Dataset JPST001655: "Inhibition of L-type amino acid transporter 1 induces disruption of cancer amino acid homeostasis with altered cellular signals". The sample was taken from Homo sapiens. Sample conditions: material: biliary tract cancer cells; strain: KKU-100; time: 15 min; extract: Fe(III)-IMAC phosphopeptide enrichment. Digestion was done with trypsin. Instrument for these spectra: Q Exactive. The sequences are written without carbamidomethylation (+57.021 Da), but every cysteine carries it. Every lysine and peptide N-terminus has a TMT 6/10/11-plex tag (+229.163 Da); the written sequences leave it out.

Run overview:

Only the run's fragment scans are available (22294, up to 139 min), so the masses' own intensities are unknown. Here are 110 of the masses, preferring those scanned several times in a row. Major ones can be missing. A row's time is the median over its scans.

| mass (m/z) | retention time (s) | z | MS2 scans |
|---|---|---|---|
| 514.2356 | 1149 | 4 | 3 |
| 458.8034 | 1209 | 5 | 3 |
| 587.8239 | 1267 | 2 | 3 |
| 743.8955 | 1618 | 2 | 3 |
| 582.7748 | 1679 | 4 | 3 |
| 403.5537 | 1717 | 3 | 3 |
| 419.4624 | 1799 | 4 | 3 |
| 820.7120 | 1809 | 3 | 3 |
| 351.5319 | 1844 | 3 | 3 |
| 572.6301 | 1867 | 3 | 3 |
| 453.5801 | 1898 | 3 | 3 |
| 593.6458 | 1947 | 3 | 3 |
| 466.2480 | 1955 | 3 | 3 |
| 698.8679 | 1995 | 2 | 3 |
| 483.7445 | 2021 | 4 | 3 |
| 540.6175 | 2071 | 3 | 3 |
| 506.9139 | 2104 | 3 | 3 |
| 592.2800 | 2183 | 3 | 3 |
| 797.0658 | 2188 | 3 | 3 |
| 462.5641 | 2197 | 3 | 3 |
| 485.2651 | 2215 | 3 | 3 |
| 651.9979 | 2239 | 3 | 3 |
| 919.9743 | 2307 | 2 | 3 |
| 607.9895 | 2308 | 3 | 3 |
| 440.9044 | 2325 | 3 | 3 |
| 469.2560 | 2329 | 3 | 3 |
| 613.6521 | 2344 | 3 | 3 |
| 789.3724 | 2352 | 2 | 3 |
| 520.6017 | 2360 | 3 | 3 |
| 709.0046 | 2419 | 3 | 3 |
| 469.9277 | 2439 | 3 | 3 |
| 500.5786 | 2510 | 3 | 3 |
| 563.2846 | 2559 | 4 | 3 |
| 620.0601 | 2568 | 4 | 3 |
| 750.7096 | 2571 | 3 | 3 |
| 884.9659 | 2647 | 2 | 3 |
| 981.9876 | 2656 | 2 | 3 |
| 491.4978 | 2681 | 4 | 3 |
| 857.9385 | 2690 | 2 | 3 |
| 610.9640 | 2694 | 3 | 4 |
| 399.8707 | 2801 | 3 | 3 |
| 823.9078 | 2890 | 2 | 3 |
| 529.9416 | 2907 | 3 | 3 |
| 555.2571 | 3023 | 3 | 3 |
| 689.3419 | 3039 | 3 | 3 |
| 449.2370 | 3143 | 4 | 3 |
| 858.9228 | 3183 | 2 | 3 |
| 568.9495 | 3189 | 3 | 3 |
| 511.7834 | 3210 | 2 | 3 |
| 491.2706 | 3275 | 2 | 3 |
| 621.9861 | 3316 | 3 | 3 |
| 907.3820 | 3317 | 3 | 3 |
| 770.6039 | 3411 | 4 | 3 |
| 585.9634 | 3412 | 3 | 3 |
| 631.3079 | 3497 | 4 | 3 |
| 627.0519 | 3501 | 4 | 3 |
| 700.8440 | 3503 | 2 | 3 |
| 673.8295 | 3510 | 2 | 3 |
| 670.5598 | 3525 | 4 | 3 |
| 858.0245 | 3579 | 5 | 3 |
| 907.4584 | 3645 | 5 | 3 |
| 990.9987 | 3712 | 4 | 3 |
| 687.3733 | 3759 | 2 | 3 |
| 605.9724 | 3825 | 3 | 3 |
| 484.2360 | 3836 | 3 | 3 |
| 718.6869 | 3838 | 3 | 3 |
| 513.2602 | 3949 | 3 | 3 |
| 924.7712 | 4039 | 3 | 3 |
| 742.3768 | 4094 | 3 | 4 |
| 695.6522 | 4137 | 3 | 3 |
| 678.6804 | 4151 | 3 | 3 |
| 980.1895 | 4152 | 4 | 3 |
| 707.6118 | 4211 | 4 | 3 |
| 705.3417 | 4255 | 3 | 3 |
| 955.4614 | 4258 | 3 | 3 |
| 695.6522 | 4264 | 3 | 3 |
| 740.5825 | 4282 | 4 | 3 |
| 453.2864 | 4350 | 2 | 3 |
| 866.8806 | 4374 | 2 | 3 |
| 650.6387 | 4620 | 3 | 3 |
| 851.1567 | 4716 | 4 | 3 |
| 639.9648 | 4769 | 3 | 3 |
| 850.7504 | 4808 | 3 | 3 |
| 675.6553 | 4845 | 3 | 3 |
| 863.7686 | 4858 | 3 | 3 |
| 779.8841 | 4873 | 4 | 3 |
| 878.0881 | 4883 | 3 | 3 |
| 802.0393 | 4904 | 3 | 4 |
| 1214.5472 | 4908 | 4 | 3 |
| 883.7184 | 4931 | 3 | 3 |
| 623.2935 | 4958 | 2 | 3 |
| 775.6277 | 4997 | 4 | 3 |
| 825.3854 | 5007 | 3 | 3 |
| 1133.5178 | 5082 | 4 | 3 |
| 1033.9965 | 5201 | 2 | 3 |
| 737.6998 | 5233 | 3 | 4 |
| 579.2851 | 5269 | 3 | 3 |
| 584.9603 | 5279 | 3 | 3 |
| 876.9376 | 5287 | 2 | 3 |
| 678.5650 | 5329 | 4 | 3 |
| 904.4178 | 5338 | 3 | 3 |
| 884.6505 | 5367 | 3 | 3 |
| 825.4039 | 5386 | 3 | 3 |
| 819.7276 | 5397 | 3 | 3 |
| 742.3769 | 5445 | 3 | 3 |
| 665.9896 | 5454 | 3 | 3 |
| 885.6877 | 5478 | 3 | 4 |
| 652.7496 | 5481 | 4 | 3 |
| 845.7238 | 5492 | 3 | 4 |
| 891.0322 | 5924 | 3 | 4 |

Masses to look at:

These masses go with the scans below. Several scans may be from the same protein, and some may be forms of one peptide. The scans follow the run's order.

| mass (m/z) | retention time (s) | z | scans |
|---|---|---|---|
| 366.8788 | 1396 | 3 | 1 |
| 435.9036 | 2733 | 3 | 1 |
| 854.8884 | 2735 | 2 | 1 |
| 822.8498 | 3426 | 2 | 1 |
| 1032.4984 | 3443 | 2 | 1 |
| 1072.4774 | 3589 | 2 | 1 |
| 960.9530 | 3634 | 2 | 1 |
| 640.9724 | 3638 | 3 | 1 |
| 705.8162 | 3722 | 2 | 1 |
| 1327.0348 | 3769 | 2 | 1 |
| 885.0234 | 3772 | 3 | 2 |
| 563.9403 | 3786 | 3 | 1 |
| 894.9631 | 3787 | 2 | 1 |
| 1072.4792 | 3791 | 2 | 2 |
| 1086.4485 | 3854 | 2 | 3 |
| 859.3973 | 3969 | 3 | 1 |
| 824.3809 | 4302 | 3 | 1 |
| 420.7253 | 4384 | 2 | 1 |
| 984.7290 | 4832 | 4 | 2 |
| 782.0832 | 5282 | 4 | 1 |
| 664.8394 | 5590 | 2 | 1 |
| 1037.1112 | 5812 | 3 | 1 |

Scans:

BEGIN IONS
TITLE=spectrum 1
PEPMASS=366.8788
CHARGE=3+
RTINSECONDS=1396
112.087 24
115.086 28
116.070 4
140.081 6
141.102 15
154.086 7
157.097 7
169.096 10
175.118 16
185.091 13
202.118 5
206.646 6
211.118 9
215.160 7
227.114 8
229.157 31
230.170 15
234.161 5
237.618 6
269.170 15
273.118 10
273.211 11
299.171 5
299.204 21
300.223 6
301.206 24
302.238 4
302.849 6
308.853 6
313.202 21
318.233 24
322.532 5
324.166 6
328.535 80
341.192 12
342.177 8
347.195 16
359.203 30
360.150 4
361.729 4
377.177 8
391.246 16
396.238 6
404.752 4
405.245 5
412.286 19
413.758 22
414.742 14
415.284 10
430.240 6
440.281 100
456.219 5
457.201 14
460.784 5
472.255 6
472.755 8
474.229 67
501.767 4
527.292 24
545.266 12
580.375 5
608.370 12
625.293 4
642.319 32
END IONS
Match: DARAPPSR
ID confidence: strong
Marked peaks:
175.118 → y1
359.203 → y3
527.292 → y5
341.192 → y3-H2O
342.177 → y3-NH3
112.087 → imm. R-NH3
230.170 → intact tag

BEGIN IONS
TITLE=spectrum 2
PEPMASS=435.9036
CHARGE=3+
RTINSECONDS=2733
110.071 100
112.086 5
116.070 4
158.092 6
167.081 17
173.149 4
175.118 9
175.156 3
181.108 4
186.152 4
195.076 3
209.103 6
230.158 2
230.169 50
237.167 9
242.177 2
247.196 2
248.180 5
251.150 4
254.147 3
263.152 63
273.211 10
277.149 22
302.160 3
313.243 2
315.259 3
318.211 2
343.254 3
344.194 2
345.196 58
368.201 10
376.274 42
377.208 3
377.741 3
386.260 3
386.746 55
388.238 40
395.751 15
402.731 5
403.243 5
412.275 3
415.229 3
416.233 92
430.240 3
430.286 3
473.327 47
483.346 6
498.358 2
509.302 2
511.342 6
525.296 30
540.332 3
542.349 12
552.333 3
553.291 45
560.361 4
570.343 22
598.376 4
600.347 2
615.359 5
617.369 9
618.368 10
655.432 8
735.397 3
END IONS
Match: DAHLS[Phospho]PK
ID confidence: very strong
Marked peaks:
376.274 → y1
473.327 → y2
237.167 → y2^2
377.208 → y4^2
345.196 → b1
416.233 → b2
553.291 → b3
277.149 → b3^2
542.349 → y3-H3PO4
655.432 → y4-H3PO4
735.397 → b5-H3PO4
368.201 → b5-H3PO4^2
388.238 → a2
525.296 → a3
403.243 → precursor-H3PO4^3
181.108 → internal-AH-CO
209.103 → internal-AH
251.150 → internal-HL
110.071 → imm. H
230.169 → intact tag

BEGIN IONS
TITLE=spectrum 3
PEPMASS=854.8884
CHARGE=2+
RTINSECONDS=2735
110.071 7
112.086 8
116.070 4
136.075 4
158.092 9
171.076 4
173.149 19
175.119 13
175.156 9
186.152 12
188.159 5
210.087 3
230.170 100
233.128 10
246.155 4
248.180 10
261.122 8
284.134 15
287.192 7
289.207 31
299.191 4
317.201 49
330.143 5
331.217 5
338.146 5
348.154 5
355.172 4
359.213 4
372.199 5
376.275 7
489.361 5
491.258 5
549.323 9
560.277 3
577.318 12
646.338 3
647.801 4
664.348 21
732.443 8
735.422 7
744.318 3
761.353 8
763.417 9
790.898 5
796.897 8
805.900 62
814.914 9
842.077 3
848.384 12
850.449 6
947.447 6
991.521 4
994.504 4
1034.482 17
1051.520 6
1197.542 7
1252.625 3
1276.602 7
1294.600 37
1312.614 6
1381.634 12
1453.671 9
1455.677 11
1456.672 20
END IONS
Match: SPYSVSGSGSTAGS[Phospho]R
ID confidence: weak
Competing matches: SPYSVSGSGS[Phospho]TAGSR [very weak]
These differ only in where the modification sits.
Marked peaks (first sequence):
175.119 → y1
317.201 → b1
577.318 → b3
664.348 → b4
763.417 → b5
850.449 → b6
994.504 → b8
1051.520 → b9
158.092 → y1-NH3
372.199 → y4-H3PO4
560.277 → y6-H3PO4
761.353 → y9-H3PO4
848.384 → y10-H3PO4
947.447 → y11-H3PO4
1034.482 → y12-H3PO4
1197.542 → y13-H3PO4
1294.600 → y14-H3PO4
647.801 → y14-H3PO4^2
646.338 → b4-H2O
289.207 → a1
549.323 → a3
735.422 → a5
805.900 → precursor-H3PO4^2
233.128 → internal-PY-CO
261.122 → internal-PY
330.143 → internal-PYS-H2O
348.154 → internal-PYS
112.086 → imm. R-NH3
136.075 → imm. Y
230.170 → intact tag

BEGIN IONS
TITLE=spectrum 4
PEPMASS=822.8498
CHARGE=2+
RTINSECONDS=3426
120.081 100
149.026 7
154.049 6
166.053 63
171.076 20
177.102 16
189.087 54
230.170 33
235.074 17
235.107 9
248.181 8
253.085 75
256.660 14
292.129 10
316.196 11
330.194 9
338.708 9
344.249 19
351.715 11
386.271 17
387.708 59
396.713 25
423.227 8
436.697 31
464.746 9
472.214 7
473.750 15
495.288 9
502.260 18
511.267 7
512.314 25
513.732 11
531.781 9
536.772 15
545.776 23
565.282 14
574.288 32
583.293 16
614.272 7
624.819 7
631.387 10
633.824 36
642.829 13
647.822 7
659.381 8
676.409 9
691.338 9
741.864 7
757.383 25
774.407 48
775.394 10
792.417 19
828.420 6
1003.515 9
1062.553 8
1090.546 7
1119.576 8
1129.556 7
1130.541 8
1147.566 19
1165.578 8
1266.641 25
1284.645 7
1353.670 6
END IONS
Match: RGS[Phospho]FDATGSGFSM[Oxidation]
ID confidence: very strong
Marked peaks:
166.053 → y1
253.085 → y2
386.271 → b1
472.214 → b6^2
189.087 → y2-CH4SO
235.074 → y2-H2O
512.314 → b3-H3PO4
659.381 → b4-H3PO4
774.407 → b5-H3PO4
423.227 → b6-H3PO4^2
473.750 → b7-H3PO4^2
513.732 → b7-H2O^2
1003.515 → b8-H3PO4
502.260 → b8-H3PO4^2
1090.546 → b9-H3PO4
545.776 → b9-H3PO4^2
1147.566 → b10-H3PO4
574.288 → b10-H3PO4^2
614.272 → b10-H2O^2
647.822 → b11-H3PO4^2
691.338 → b12-H3PO4^2
235.107 → internal-FS
292.129 → internal-SGF
120.081 → imm. F
230.170 → intact tag

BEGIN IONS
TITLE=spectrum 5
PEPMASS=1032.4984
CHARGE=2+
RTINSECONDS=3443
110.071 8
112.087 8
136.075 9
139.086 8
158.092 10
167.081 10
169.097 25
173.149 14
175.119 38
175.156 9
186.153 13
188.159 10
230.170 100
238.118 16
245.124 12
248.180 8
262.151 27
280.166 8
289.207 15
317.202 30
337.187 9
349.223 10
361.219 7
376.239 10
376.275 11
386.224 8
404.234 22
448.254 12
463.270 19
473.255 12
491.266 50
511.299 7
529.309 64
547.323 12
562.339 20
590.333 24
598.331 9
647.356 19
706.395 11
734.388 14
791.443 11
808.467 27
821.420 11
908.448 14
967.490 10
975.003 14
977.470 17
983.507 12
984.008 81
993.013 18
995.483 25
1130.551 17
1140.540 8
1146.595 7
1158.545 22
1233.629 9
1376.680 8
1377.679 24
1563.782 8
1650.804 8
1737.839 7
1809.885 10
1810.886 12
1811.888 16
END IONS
Match: SSSVGSSSSYPIS[Phospho]PAVSR
ID confidence: very strong
Marked peaks:
175.119 → y1
262.151 → y2
361.219 → y3
529.309 → y5
317.202 → b1
404.234 → b2
491.266 → b3
590.333 → b4
647.356 → b5
734.388 → b6
821.420 → b7
908.448 → b8
995.483 → b9
1158.545 → b10
158.092 → y1-NH3
245.124 → y2-NH3
511.299 → y5-H2O
598.331 → y6-H3PO4
808.467 → y8-H3PO4
1376.680 → y14-H3PO4
386.224 → b2-H2O
473.255 → b3-H2O
977.470 → b9-H2O
1140.540 → b10-H2O
289.207 → a1
376.239 → a2
463.270 → a3
562.339 → a4
706.395 → a6
967.490 → a9
1130.551 → a10
983.507 → precursor-H3PO4^2
169.097 → internal-PA
112.087 → imm. R-NH3
136.075 → imm. Y
230.170 → intact tag

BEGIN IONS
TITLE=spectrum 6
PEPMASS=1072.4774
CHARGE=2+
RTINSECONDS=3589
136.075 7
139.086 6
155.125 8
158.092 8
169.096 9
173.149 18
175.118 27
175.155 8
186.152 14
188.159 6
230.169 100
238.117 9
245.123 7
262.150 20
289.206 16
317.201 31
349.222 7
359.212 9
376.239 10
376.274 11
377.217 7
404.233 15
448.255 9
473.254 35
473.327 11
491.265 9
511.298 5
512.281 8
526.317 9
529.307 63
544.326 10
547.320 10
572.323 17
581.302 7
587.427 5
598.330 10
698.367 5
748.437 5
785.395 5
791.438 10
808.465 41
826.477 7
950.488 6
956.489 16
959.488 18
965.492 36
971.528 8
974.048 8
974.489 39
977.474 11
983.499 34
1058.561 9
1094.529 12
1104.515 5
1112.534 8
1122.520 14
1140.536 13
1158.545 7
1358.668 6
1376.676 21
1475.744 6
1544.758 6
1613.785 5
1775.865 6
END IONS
Compared with scan 5, the neutral mass is about 79.96 Da heavier. The peaks in common include scan 5's b1, b2, y1, y2 and y5.
Match: SSS[Phospho]VGSSSSYPIS[Phospho]PAVSR
ID confidence: strong
Marked peaks:
175.118 → y1
262.150 → y2
529.307 → y5
317.201 → b1
404.233 → b2
158.092 → y1-NH3
245.123 → y2-NH3
511.298 → y5-H2O
512.281 → y5-NH3
598.330 → y6-H3PO4
808.465 → y8-H3PO4
971.528 → y9-H3PO4
1058.561 → y10-H3PO4
1376.676 → y14-H3PO4
1475.744 → y15-H3PO4
473.254 → b3-H3PO4
572.323 → b4-H3PO4
977.474 → b9-H3PO4
1140.536 → b10-H3PO4
289.206 → a1
376.239 → a2
169.096 → internal-PA
136.075 → imm. Y
230.169 → intact tag

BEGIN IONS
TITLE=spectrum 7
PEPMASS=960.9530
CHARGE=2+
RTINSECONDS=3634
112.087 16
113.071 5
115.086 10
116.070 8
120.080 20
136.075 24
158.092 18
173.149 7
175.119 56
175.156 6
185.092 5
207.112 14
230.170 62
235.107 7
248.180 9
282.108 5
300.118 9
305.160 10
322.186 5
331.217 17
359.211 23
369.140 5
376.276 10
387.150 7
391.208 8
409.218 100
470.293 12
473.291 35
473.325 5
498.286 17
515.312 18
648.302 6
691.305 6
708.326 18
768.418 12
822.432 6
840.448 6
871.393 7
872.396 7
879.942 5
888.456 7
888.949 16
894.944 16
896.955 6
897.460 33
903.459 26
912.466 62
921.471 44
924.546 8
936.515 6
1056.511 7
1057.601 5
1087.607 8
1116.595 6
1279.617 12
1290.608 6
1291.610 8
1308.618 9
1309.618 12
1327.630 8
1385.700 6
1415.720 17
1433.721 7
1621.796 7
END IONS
Match: ERPSS[Phospho]AIYPSDSFR
ID confidence: weak
Competing matches: ERPS[Phospho]SAIYPSDSFR [weak]
These differ only in where the modification sits.
Marked peaks (first sequence):
175.119 → y1
322.186 → y2
409.218 → y3
708.326 → y6
871.393 → y7
359.211 → b1
515.312 → b2
158.092 → y1-NH3
305.160 → y2-NH3
391.208 → y3-H2O
691.305 → y6-NH3
1308.618 → y12-H3PO4
498.286 → b2-NH3
768.418 → b5-H3PO4
331.217 → a1
282.108 → internal-PSD-H2O
300.118 → internal-PSD
387.150 → internal-PSDS
112.087 → imm. R-NH3
120.080 → imm. F
136.075 → imm. Y
230.170 → intact tag
872.396 → y7 iso1
1309.618 → y12-H3PO4 iso1

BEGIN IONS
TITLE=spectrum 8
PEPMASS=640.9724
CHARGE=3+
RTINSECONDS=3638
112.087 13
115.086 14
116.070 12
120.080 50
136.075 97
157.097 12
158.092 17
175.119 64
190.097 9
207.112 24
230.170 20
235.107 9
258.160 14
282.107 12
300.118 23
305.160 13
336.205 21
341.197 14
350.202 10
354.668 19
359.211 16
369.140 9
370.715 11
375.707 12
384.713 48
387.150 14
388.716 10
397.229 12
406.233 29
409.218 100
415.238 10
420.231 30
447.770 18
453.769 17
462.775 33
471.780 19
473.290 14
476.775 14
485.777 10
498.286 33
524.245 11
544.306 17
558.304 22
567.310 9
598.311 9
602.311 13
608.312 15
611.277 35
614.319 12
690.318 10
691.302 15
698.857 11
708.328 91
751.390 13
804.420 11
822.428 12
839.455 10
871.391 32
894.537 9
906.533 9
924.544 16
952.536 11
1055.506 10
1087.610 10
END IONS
Match: ERPSS[Phospho]AIYPSDSFR
ID confidence: moderate
Competing matches: ERPS[Phospho]SAIYPSDSFR [very weak]
These differ only in where the modification sits.
Marked peaks (first sequence):
175.119 → y1
409.218 → y3
524.245 → y4
611.277 → y5
708.328 → y6
354.668 → y6^2
871.391 → y7
1055.506 → y9
359.211 → b1
258.160 → b2^2
350.202 → b4^2
158.092 → y1-NH3
305.160 → y2-NH3
690.318 → y6-H2O
691.302 → y6-NH3
498.286 → b2-NH3
341.197 → b4-H2O^2
384.713 → b5-H3PO4^2
839.455 → b6-H3PO4
420.231 → b6-H3PO4^2
952.536 → b7-H3PO4
476.775 → b7-H3PO4^2
558.304 → b8-H3PO4^2
608.312 → precursor-H3PO4^3
207.112 → internal-SF-CO
235.107 → internal-SF
282.107 → internal-PSD-H2O
300.118 → internal-PSD
387.150 → internal-PSDS
112.087 → imm. R-NH3
120.080 → imm. F
136.075 → imm. Y
230.170 → intact tag

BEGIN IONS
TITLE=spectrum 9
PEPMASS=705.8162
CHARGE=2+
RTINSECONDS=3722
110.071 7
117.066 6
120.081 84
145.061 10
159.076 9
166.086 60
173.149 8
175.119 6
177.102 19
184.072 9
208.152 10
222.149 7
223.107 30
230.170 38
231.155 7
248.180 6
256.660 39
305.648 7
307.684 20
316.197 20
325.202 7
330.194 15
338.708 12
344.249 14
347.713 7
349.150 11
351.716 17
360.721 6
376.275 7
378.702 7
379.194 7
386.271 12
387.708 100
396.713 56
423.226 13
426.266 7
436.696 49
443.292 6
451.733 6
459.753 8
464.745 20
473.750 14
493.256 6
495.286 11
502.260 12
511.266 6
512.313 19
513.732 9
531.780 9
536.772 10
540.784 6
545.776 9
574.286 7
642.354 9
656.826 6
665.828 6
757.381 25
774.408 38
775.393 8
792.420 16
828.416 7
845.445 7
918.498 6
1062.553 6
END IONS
Match: RGS[Phospho]FDATGSGF
ID confidence: very strong
Marked peaks:
166.086 → y1
223.107 → y2
386.271 → b1
443.292 → b2
436.696 → b5^2
349.150 → y4-H2O
426.266 → b2-NH3
512.313 → b3-H3PO4
774.408 → b5-H3PO4
387.708 → b5-H3PO4^2
845.445 → b6-H3PO4
423.226 → b6-H3PO4^2
473.750 → b7-H3PO4^2
513.732 → b7-H2O^2
502.260 → b8-H3PO4^2
545.776 → b9-H3PO4^2
574.286 → b10-H3PO4^2
656.826 → precursor-H3PO4^2
117.066 → internal-GS-CO
145.061 → internal-GS
159.076 → internal-TG
120.081 → imm. F
230.170 → intact tag

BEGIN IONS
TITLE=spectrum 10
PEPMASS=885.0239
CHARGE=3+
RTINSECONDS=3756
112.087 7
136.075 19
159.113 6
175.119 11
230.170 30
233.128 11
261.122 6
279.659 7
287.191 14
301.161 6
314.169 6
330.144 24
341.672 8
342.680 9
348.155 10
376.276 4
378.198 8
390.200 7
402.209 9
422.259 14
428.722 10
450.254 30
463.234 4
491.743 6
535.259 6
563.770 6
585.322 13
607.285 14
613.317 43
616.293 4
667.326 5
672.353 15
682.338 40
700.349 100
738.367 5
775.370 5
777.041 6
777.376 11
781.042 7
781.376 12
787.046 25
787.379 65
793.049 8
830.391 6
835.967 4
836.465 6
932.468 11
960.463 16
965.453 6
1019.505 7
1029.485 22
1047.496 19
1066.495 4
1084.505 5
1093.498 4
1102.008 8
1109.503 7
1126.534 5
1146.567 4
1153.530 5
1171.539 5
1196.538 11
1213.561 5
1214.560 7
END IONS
Match: GYYSPYSVSGS[Phospho]GSTAGS[Phospho]RTGS[Phospho]R
ID confidence: very weak
Competing matches: GYYSPYSVS[Phospho]GS[Phospho]GSTAGSRTGS[Phospho]R [very weak]; GYYSPYSVSGS[Phospho]GS[Phospho]TAGSRTGS[Phospho]R [very weak]; GYYSPYSVSGS[Phospho]GST[Phospho]AGSRTGS[Phospho]R [very weak]
These differ only in where the modification sits.
Marked peaks (first sequence):
175.119 → y1
287.191 → b1
450.254 → b2
613.317 → b3
700.349 → b4
960.463 → b6
1047.496 → b7
1146.567 → b8
301.161 → y3-H3PO4
402.209 → y4-H3PO4
279.659 → y5-H3PO4^2
682.338 → b4-H2O
1029.485 → b7-H2O
422.259 → a2
585.322 → a3
672.353 → a4
932.468 → a6
1019.505 → a7
233.128 → internal-PY-CO
261.122 → internal-PY
330.144 → internal-YSP-H2O
348.155 → internal-YSP
112.087 → imm. R-NH3
136.075 → imm. Y
230.170 → intact tag

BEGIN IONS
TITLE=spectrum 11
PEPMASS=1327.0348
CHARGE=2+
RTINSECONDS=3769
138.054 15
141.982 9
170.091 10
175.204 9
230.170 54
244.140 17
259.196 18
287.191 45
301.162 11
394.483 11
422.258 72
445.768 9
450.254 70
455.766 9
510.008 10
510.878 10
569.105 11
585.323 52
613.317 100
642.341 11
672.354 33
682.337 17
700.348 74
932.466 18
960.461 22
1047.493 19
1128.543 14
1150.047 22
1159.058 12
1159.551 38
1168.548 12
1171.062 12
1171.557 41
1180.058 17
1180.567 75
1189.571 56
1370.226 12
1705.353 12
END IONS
Match: GYYSPYS[Phospho]VS[Phospho]GSGSTAGSRTGS[Phospho]R
ID confidence: very weak
Competing matches: GYYSPYS[Phospho]VS[Phospho]GSGSTAGS[Phospho]RTGSR [very weak]; GYYSPYS[Phospho]VS[Phospho]GSGSTAGSRT[Phospho]GSR [very weak]; GYYSPYS[Phospho]VS[Phospho]GSGS[Phospho]TAGSRTGSR [very weak]
These differ only in where the modification sits.
Marked peaks (first sequence):
287.191 → b1
450.254 → b2
613.317 → b3
700.348 → b4
960.461 → b6
244.140 → y2-H3PO4
301.162 → y3-H3PO4
682.337 → b4-H2O
1128.543 → b8-H3PO4
259.196 → a1
422.258 → a2
585.323 → a3
672.354 → a4
932.466 → a6
230.170 → intact tag

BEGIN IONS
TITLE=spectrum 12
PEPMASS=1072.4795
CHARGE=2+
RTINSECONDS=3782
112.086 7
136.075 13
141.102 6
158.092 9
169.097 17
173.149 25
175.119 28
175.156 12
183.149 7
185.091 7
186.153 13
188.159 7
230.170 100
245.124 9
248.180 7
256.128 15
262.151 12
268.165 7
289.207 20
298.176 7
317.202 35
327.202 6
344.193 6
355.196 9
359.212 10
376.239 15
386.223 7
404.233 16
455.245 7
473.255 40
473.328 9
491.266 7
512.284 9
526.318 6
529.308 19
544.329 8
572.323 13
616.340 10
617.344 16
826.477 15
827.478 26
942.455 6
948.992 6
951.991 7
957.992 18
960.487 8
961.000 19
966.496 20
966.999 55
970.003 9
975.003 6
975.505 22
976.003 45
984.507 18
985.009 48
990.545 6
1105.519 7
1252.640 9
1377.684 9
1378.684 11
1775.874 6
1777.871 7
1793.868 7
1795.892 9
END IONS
Match: SSSVGS[Phospho]S[Phospho]SSYPISPAVSR
ID confidence: very weak
Competing matches: SSSVGS[Phospho]SS[Phospho]SYPISPAVSR [very weak]; SSSVGS[Phospho]SSSY[Phospho]PISPAVSR [very weak]; SSSVGS[Phospho]SSS[Phospho]YPISPAVSR [very weak]
These differ only in where the modification sits.
Marked peaks (first sequence):
175.119 → y1
262.151 → y2
529.308 → y5
616.340 → y6
826.477 → y8
317.202 → b1
404.233 → b2
491.266 → b3
158.092 → y1-NH3
245.124 → y2-NH3
344.193 → y3-NH3
512.284 → y5-NH3
386.223 → b2-H2O
473.255 → b3-H2O
572.323 → b4-H2O
289.207 → a1
376.239 → a2
256.128 → internal-SPA
268.165 → internal-PAV
298.176 → internal-PIS
355.196 → internal-SPAV
112.086 → imm. R-NH3
136.075 → imm. Y
230.170 → intact tag

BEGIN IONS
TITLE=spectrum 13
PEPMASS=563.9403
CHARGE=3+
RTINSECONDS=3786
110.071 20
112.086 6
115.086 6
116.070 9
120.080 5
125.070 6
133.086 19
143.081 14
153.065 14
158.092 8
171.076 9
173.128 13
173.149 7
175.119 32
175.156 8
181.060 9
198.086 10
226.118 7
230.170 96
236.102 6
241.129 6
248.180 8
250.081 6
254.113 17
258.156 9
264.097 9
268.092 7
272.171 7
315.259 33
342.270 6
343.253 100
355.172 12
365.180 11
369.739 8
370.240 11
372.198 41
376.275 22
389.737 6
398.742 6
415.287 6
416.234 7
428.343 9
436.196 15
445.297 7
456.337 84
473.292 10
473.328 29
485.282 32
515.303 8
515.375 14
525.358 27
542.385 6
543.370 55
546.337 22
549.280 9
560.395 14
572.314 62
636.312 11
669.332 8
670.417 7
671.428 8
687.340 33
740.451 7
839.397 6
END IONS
Match: ILSQS[Phospho]TDSLNM[Oxidation]R
ID confidence: moderate
Competing matches: ILSQST[Phospho]DSLNM[Oxidation]R [very weak]
These differ only in where the modification sits.
Marked peaks (first sequence):
175.119 → y1
436.196 → y3
549.280 → y4
636.312 → y5
343.253 → b1
456.337 → b2
543.370 → b3
671.428 → b4
158.092 → y1-NH3
258.156 → y2-CH4SO
153.065 → y2-NH3^2
372.198 → y3-CH4SO
485.282 → y4-CH4SO
572.314 → y5-CH4SO
687.340 → y6-CH4SO
525.358 → b3-H2O
740.451 → b5-H3PO4
315.259 → a1
428.343 → a2
515.375 → a3
112.086 → imm. R-NH3
230.170 → intact tag

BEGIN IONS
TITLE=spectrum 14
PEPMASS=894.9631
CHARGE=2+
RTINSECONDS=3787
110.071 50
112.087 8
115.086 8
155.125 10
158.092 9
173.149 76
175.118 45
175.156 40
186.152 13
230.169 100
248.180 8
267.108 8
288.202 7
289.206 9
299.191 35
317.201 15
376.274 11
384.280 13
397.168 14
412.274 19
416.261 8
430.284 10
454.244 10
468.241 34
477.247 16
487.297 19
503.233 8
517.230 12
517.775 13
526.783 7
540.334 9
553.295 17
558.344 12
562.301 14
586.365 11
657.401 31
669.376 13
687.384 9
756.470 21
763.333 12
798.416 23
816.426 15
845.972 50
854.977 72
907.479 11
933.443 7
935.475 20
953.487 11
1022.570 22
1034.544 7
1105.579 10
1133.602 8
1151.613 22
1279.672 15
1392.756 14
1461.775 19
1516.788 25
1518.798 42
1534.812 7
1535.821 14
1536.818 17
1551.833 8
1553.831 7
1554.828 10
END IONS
Match: S[Phospho]LQEEHVAVAQLR
ID confidence: very strong
Marked peaks:
175.118 → y1
288.202 → y2
416.261 → y3
487.297 → y4
586.365 → y5
657.401 → y6
756.470 → y7
1022.570 → y9
1151.613 → y10
1279.672 → y11
1392.756 → y12
397.168 → b1
517.230 → b6^2
158.092 → y1-NH3
1133.602 → y10-H2O
412.274 → b2-H3PO4
540.334 → b3-H3PO4
669.376 → b4-H3PO4
798.416 → b5-H3PO4
935.475 → b6-H3PO4
468.241 → b6-H3PO4^2
1034.544 → b7-H3PO4
517.775 → b7-H3PO4^2
1105.579 → b8-H3PO4
553.295 → b8-H3PO4^2
845.972 → precursor-H3PO4^2
267.108 → internal-EH
110.071 → imm. H
112.087 → imm. R-NH3
230.169 → intact tag

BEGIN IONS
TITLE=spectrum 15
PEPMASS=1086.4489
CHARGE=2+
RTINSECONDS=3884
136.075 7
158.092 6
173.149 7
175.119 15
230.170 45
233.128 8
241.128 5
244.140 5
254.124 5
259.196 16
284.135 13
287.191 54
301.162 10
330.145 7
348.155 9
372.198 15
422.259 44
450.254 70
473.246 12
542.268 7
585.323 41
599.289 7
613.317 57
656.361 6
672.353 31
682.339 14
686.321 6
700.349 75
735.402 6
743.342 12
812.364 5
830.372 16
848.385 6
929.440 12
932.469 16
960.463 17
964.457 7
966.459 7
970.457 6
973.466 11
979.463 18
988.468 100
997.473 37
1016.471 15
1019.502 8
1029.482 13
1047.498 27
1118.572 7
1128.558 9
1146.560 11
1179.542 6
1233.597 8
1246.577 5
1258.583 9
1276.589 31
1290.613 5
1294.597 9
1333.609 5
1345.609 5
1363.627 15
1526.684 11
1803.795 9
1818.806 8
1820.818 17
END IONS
Match: GYYSPYSVSGSGS[Phospho]TAGS[Phospho]R
ID confidence: weak
Competing matches: GYYSPYSVSGS[Phospho]GSTAGS[Phospho]R [weak]
These differ only in where the modification sits.
Marked peaks (first sequence):
175.119 → y1
287.191 → b1
450.254 → b2
613.317 → b3
700.349 → b4
960.463 → b6
1047.498 → b7
1146.560 → b8
1233.597 → b9
1290.613 → b10
158.092 → y1-NH3
244.140 → y2-H3PO4
301.162 → y3-H3PO4
372.198 → y4-H3PO4
473.246 → y5-H3PO4
682.339 → b4-H2O
1029.482 → b7-H2O
1128.558 → b8-H2O
259.196 → a1
422.259 → a2
585.323 → a3
672.353 → a4
932.469 → a6
1019.502 → a7
1118.572 → a8
330.145 → internal-YSP-H2O
348.155 → internal-YSP
136.075 → imm. Y
230.170 → intact tag

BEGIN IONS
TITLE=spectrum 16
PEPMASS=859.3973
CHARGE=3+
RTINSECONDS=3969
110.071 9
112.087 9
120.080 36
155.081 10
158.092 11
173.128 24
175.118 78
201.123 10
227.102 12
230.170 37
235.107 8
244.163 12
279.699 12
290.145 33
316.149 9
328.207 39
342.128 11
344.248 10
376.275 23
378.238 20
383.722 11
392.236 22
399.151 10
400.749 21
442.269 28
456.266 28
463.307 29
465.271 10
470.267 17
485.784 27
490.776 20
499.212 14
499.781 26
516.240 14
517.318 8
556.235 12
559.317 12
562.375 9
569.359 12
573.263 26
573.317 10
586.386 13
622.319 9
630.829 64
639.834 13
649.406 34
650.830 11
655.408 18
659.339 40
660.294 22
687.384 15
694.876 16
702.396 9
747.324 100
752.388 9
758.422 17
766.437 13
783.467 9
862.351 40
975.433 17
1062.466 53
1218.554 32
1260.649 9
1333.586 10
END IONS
Match: RTVS[Phospho]QQSFDGVSLDSSGPEDR
ID confidence: very strong
Marked peaks:
175.118 → y1
290.145 → y2
516.240 → y4
573.263 → y5
660.294 → y6
747.324 → y7
862.351 → y8
975.433 → y9
1062.466 → y10
1218.554 → y12
1333.586 → y13
244.163 → b2^2
586.386 → b3
158.092 → y1-NH3
499.212 → y4-NH3
556.235 → y5-NH3
569.359 → b3-NH3
655.408 → b4-H3PO4
328.207 → b4-H3PO4^2
783.467 → b5-H3PO4
392.236 → b5-H3PO4^2
456.266 → b6-H3PO4^2
499.781 → b7-H3PO4^2
573.317 → b8-H3PO4^2
1260.649 → b9-H3PO4
630.829 → b9-H3PO4^2
659.339 → b10-H3PO4^2
752.388 → b12-H3PO4^2
155.081 → internal-GP
173.128 → internal-TV-CO
201.123 → internal-TV
227.102 → internal-PE
235.107 → internal-SF
316.149 → internal-SLD
342.128 → internal-PED
399.151 → internal-GPED
112.087 → imm. R-NH3
120.080 → imm. F
230.170 → intact tag

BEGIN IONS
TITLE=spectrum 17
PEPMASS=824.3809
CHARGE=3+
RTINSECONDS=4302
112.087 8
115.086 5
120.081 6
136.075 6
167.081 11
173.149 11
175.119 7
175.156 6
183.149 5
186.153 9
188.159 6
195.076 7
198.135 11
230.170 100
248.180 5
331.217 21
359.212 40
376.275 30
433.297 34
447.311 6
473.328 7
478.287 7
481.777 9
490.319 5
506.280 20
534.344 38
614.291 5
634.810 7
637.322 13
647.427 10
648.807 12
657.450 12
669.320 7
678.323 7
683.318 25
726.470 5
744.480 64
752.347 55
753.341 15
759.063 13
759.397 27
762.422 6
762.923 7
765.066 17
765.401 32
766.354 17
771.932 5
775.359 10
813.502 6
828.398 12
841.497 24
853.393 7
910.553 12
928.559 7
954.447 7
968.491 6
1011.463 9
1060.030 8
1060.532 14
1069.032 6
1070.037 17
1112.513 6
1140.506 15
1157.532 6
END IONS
Match: EFMDTTGERS[Phospho]PS[Phospho]PLTGK
ID confidence: very strong
Marked peaks:
376.275 → y1
433.297 → y2
534.344 → y3
647.427 → y4
744.480 → y5
359.212 → b1
506.280 → b2
637.322 → b3
752.347 → b4
853.393 → b5
954.447 → b6
1011.463 → b7
1140.506 → b8
648.807 → b9^2
726.470 → y5-H2O
813.502 → y6-H3PO4
910.553 → y7-H3PO4
683.318 → b10-H3PO4^2
331.217 → a1
478.287 → a2
1112.513 → a8
112.087 → imm. R-NH3
120.081 → imm. F
230.170 → intact tag

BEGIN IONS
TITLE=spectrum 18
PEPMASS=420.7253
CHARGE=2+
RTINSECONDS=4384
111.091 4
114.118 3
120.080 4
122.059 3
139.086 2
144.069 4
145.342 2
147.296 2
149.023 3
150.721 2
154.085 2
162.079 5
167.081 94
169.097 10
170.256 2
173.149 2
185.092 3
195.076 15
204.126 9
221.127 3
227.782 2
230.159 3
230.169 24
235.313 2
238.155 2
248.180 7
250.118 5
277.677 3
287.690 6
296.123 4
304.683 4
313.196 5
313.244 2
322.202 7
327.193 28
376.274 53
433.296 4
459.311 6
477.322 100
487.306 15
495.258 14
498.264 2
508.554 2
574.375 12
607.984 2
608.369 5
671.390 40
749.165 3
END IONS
Match: no confident match

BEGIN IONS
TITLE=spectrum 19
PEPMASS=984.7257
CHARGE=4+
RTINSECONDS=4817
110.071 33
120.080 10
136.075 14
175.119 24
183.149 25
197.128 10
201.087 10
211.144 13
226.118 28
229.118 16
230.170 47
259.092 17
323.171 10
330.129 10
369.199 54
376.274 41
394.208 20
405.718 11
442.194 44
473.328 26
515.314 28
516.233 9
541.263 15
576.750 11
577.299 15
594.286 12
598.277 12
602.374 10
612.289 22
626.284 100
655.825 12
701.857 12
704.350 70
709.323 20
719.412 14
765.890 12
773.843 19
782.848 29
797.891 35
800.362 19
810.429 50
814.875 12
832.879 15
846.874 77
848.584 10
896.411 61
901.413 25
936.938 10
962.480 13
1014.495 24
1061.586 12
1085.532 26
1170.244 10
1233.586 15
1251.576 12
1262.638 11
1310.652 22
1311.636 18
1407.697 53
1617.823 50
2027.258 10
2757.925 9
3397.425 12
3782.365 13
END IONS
Match: ERPES[Phospho]PM[Oxidation]VPSEQVVEEAVPLPPQALTTSQDGHR
ID confidence: strong
Marked peaks:
175.119 → y1
369.199 → y3
612.289 → y5
800.362 → y7
901.413 → y8
1014.495 → y9
1085.532 → y10
1310.652 → y12
655.825 → y12^2
1407.697 → y13
704.350 → y13^2
1617.823 → y15
515.314 → b2
576.750 → b7^2
626.284 → b8^2
782.848 → b11^2
846.874 → b12^2
896.411 → b13^2
810.429 → b5-H3PO4
405.718 → b5-H3PO4^2
577.299 → b8-H3PO4^2
709.323 → b10-H2O^2
773.843 → b11-H2O^2
797.891 → b12-H3PO4^2
936.938 → b14-H2O^2
183.149 → internal-PL-CO
197.128 → internal-VP
201.087 → internal-EA
211.144 → internal-PL
226.118 → internal-PQ
229.118 → internal-VE
259.092 → internal-EE
323.171 → internal-PPQ
330.129 → internal-EEA
394.208 → internal-PPQA
442.194 → internal-PSEQ
541.263 → internal-PSEQV
110.071 → imm. H
230.170 → intact tag

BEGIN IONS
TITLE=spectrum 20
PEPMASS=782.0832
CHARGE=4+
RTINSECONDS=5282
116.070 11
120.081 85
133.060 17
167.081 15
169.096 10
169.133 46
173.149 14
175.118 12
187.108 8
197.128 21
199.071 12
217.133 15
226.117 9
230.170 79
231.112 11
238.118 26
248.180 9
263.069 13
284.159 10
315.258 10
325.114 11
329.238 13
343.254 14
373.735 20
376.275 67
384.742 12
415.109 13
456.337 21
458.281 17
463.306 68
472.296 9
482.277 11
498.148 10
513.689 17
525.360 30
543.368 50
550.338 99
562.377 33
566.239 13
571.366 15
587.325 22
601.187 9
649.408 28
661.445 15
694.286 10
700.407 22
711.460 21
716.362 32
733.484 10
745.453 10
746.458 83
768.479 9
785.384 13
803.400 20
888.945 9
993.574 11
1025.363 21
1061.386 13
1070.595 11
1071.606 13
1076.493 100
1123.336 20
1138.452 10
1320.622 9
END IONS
Match: LLSPAGSSGAPAS[Phospho]PACSS[Phospho]PPSSEFM[Oxidation]DVN
ID confidence: very weak
Competing matches: LLSPAGSSGAPAS[Phospho]PACSSPPS[Phospho]SEFM[Oxidation]DVN [very weak]; LLSPAGSSGAPAS[Phospho]PACSSPPSS[Phospho]EFM[Oxidation]DVN [very weak]; LLSPAGSSGAPAS[Phospho]PACS[Phospho]SPPSSEFM[Oxidation]DVN [very weak]
These differ only in where the modification sits.
Marked peaks (first sequence):
133.060 → y1
343.254 → b1
456.337 → b2
543.368 → b3
711.460 → b5
768.479 → b6
1070.595 → b10
525.360 → b3-H2O
315.258 → a1
120.081 → imm. F
230.170 → intact tag
1071.606 → b10 iso1

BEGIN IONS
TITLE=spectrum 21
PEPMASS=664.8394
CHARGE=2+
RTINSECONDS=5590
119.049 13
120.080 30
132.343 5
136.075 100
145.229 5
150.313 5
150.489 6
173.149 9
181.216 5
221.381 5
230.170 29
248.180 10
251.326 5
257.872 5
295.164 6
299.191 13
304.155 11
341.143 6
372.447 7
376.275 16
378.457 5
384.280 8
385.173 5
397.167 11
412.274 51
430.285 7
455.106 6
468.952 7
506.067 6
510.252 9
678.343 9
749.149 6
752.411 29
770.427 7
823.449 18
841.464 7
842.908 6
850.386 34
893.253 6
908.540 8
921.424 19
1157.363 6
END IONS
Match: S[Phospho]LPAGDALYL
ID confidence: very strong
Marked peaks:
295.164 → y2
397.167 → b1
510.252 → b2
678.343 → b4
850.386 → b6
921.424 → b7
412.274 → b2-H3PO4
752.411 → b6-H3PO4
823.449 → b7-H3PO4
341.143 → internal-PAGD
136.075 → imm. Y
230.170 → intact tag

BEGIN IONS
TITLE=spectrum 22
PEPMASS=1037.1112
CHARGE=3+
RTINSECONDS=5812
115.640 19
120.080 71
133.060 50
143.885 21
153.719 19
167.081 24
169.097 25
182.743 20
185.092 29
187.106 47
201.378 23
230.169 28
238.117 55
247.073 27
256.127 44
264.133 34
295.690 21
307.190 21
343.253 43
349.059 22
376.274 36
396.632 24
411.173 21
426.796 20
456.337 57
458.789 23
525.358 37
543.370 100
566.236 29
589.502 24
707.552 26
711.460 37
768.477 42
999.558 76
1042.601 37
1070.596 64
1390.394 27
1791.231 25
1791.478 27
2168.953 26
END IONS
Match: LLSPAGSSGAPAS[Phospho]PACSS[Phospho]PPSSEFMDVN
ID confidence: weak
Competing matches: LLSPAGSSGAPAS[Phospho]PACSSPPSS[Phospho]EFMDVN [very weak]; LLSPAGSSGAPAS[Phospho]PACSSPPS[Phospho]SEFMDVN [very weak]; LLSPAGSSGAPAS[Phospho]PACS[Phospho]SPPSSEFMDVN [very weak]
These differ only in where the modification sits.
Marked peaks (first sequence):
133.060 → y1
343.253 → b1
456.337 → b2
543.370 → b3
711.460 → b5
768.477 → b6
999.558 → b9
1070.596 → b10
525.358 → b3-H2O
1042.601 → a10
167.081 → internal-SP-H2O
169.097 → internal-PA
185.092 → internal-SP
238.117 → internal-SPA-H2O
247.073 → internal-MD
256.127 → internal-SPA
120.080 → imm. F
230.169 → intact tag

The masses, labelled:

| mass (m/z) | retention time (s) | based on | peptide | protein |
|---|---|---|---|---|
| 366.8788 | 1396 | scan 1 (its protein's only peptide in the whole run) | DARAPPSR | RNF225 (rests on one peptide) |
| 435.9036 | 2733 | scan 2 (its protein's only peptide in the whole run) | DAHLS[Phospho]PK | ADCY9 (rests on one peptide) |
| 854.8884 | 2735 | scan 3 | SPYSVSGSGSTAGS[Phospho]R (site uncertain) | PLEC |
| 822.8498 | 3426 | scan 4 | RGS[Phospho]FDATGSGFSM[Oxidation] | PLEC |
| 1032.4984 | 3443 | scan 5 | SSSVGSSSSYPIS[Phospho]PAVSR | PLEC |
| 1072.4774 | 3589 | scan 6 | SSS[Phospho]VGSSSSYPIS[Phospho]PAVSR | PLEC |
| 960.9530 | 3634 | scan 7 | ERPSS[Phospho]AIYPSDSFR (site uncertain) | ARHGEF2 |
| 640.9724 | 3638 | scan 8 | ERPSS[Phospho]AIYPSDSFR (site uncertain) | ARHGEF2 |
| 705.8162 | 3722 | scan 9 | RGS[Phospho]FDATGSGF | PLEC |
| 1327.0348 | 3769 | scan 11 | GYYSPYS[Phospho]VS[Phospho]GSGSTAGSRTGS[Phospho]R (only a guess) | PLEC, if the peptide is right |
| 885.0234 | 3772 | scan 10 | GYYSPYSVSGS[Phospho]GSTAGS[Phospho]RTGS[Phospho]R (only a guess) | PLEC, if the peptide is right |
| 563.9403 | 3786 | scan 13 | ILSQS[Phospho]TDSLNM[Oxidation]R (site uncertain) | ARHGEF2 |
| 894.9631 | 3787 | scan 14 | S[Phospho]LQEEHVAVAQLR | PLEC |
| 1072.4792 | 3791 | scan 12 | SSSVGS[Phospho]S[Phospho]SSYPISPAVSR (only a guess) | PLEC, if the peptide is right |
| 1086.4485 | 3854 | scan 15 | GYYSPYSVSGSGS[Phospho]TAGS[Phospho]R (site uncertain) | PLEC |
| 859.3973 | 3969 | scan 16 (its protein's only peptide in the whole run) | RTVS[Phospho]QQSFDGVSLDSSGPEDR | BLTP3A (rests on one peptide) |
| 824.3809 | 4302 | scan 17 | EFMDTTGERS[Phospho]PS[Phospho]PLTGK | SIPA1L2 |
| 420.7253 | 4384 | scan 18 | unlabelled | - |
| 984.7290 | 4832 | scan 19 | ERPES[Phospho]PM[Oxidation]VPSEQVVEEAVPLPPQALTTSQDGHR | FKBP15 |
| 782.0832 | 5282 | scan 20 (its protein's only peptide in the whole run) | LLSPAGSSGAPAS[Phospho]PACSS[Phospho]PPSSEFM[Oxidation]DVN (only a guess) | USP11, if the peptide is right (rests on one peptide) |
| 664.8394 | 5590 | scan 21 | S[Phospho]LPAGDALYL | ARHGEF2 |
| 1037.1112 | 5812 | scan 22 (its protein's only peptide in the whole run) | LLSPAGSSGAPAS[Phospho]PACSS[Phospho]PPSSEFMDVN (only a guess) | USP11, if the peptide is right (rests on one peptide) |

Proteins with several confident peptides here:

- Scans 3, 4, 5, 6, 9, 14 and 15: 6 peptides of Plectin (PLEC, Q15149). These scans cover residues 1732-1744, 4384-4401, 4610-4627 and 4640-4652 of its 4684 residues. Scans 10, 11 and 12 may belong here too.
- Scans 7, 8, 13 and 21: 3 peptides of Rho guanine nucleotide exchange factor 2 (ARHGEF2, Q92974). These scans cover residues 118-131, 170-181 and 886-895 of its 986 residues.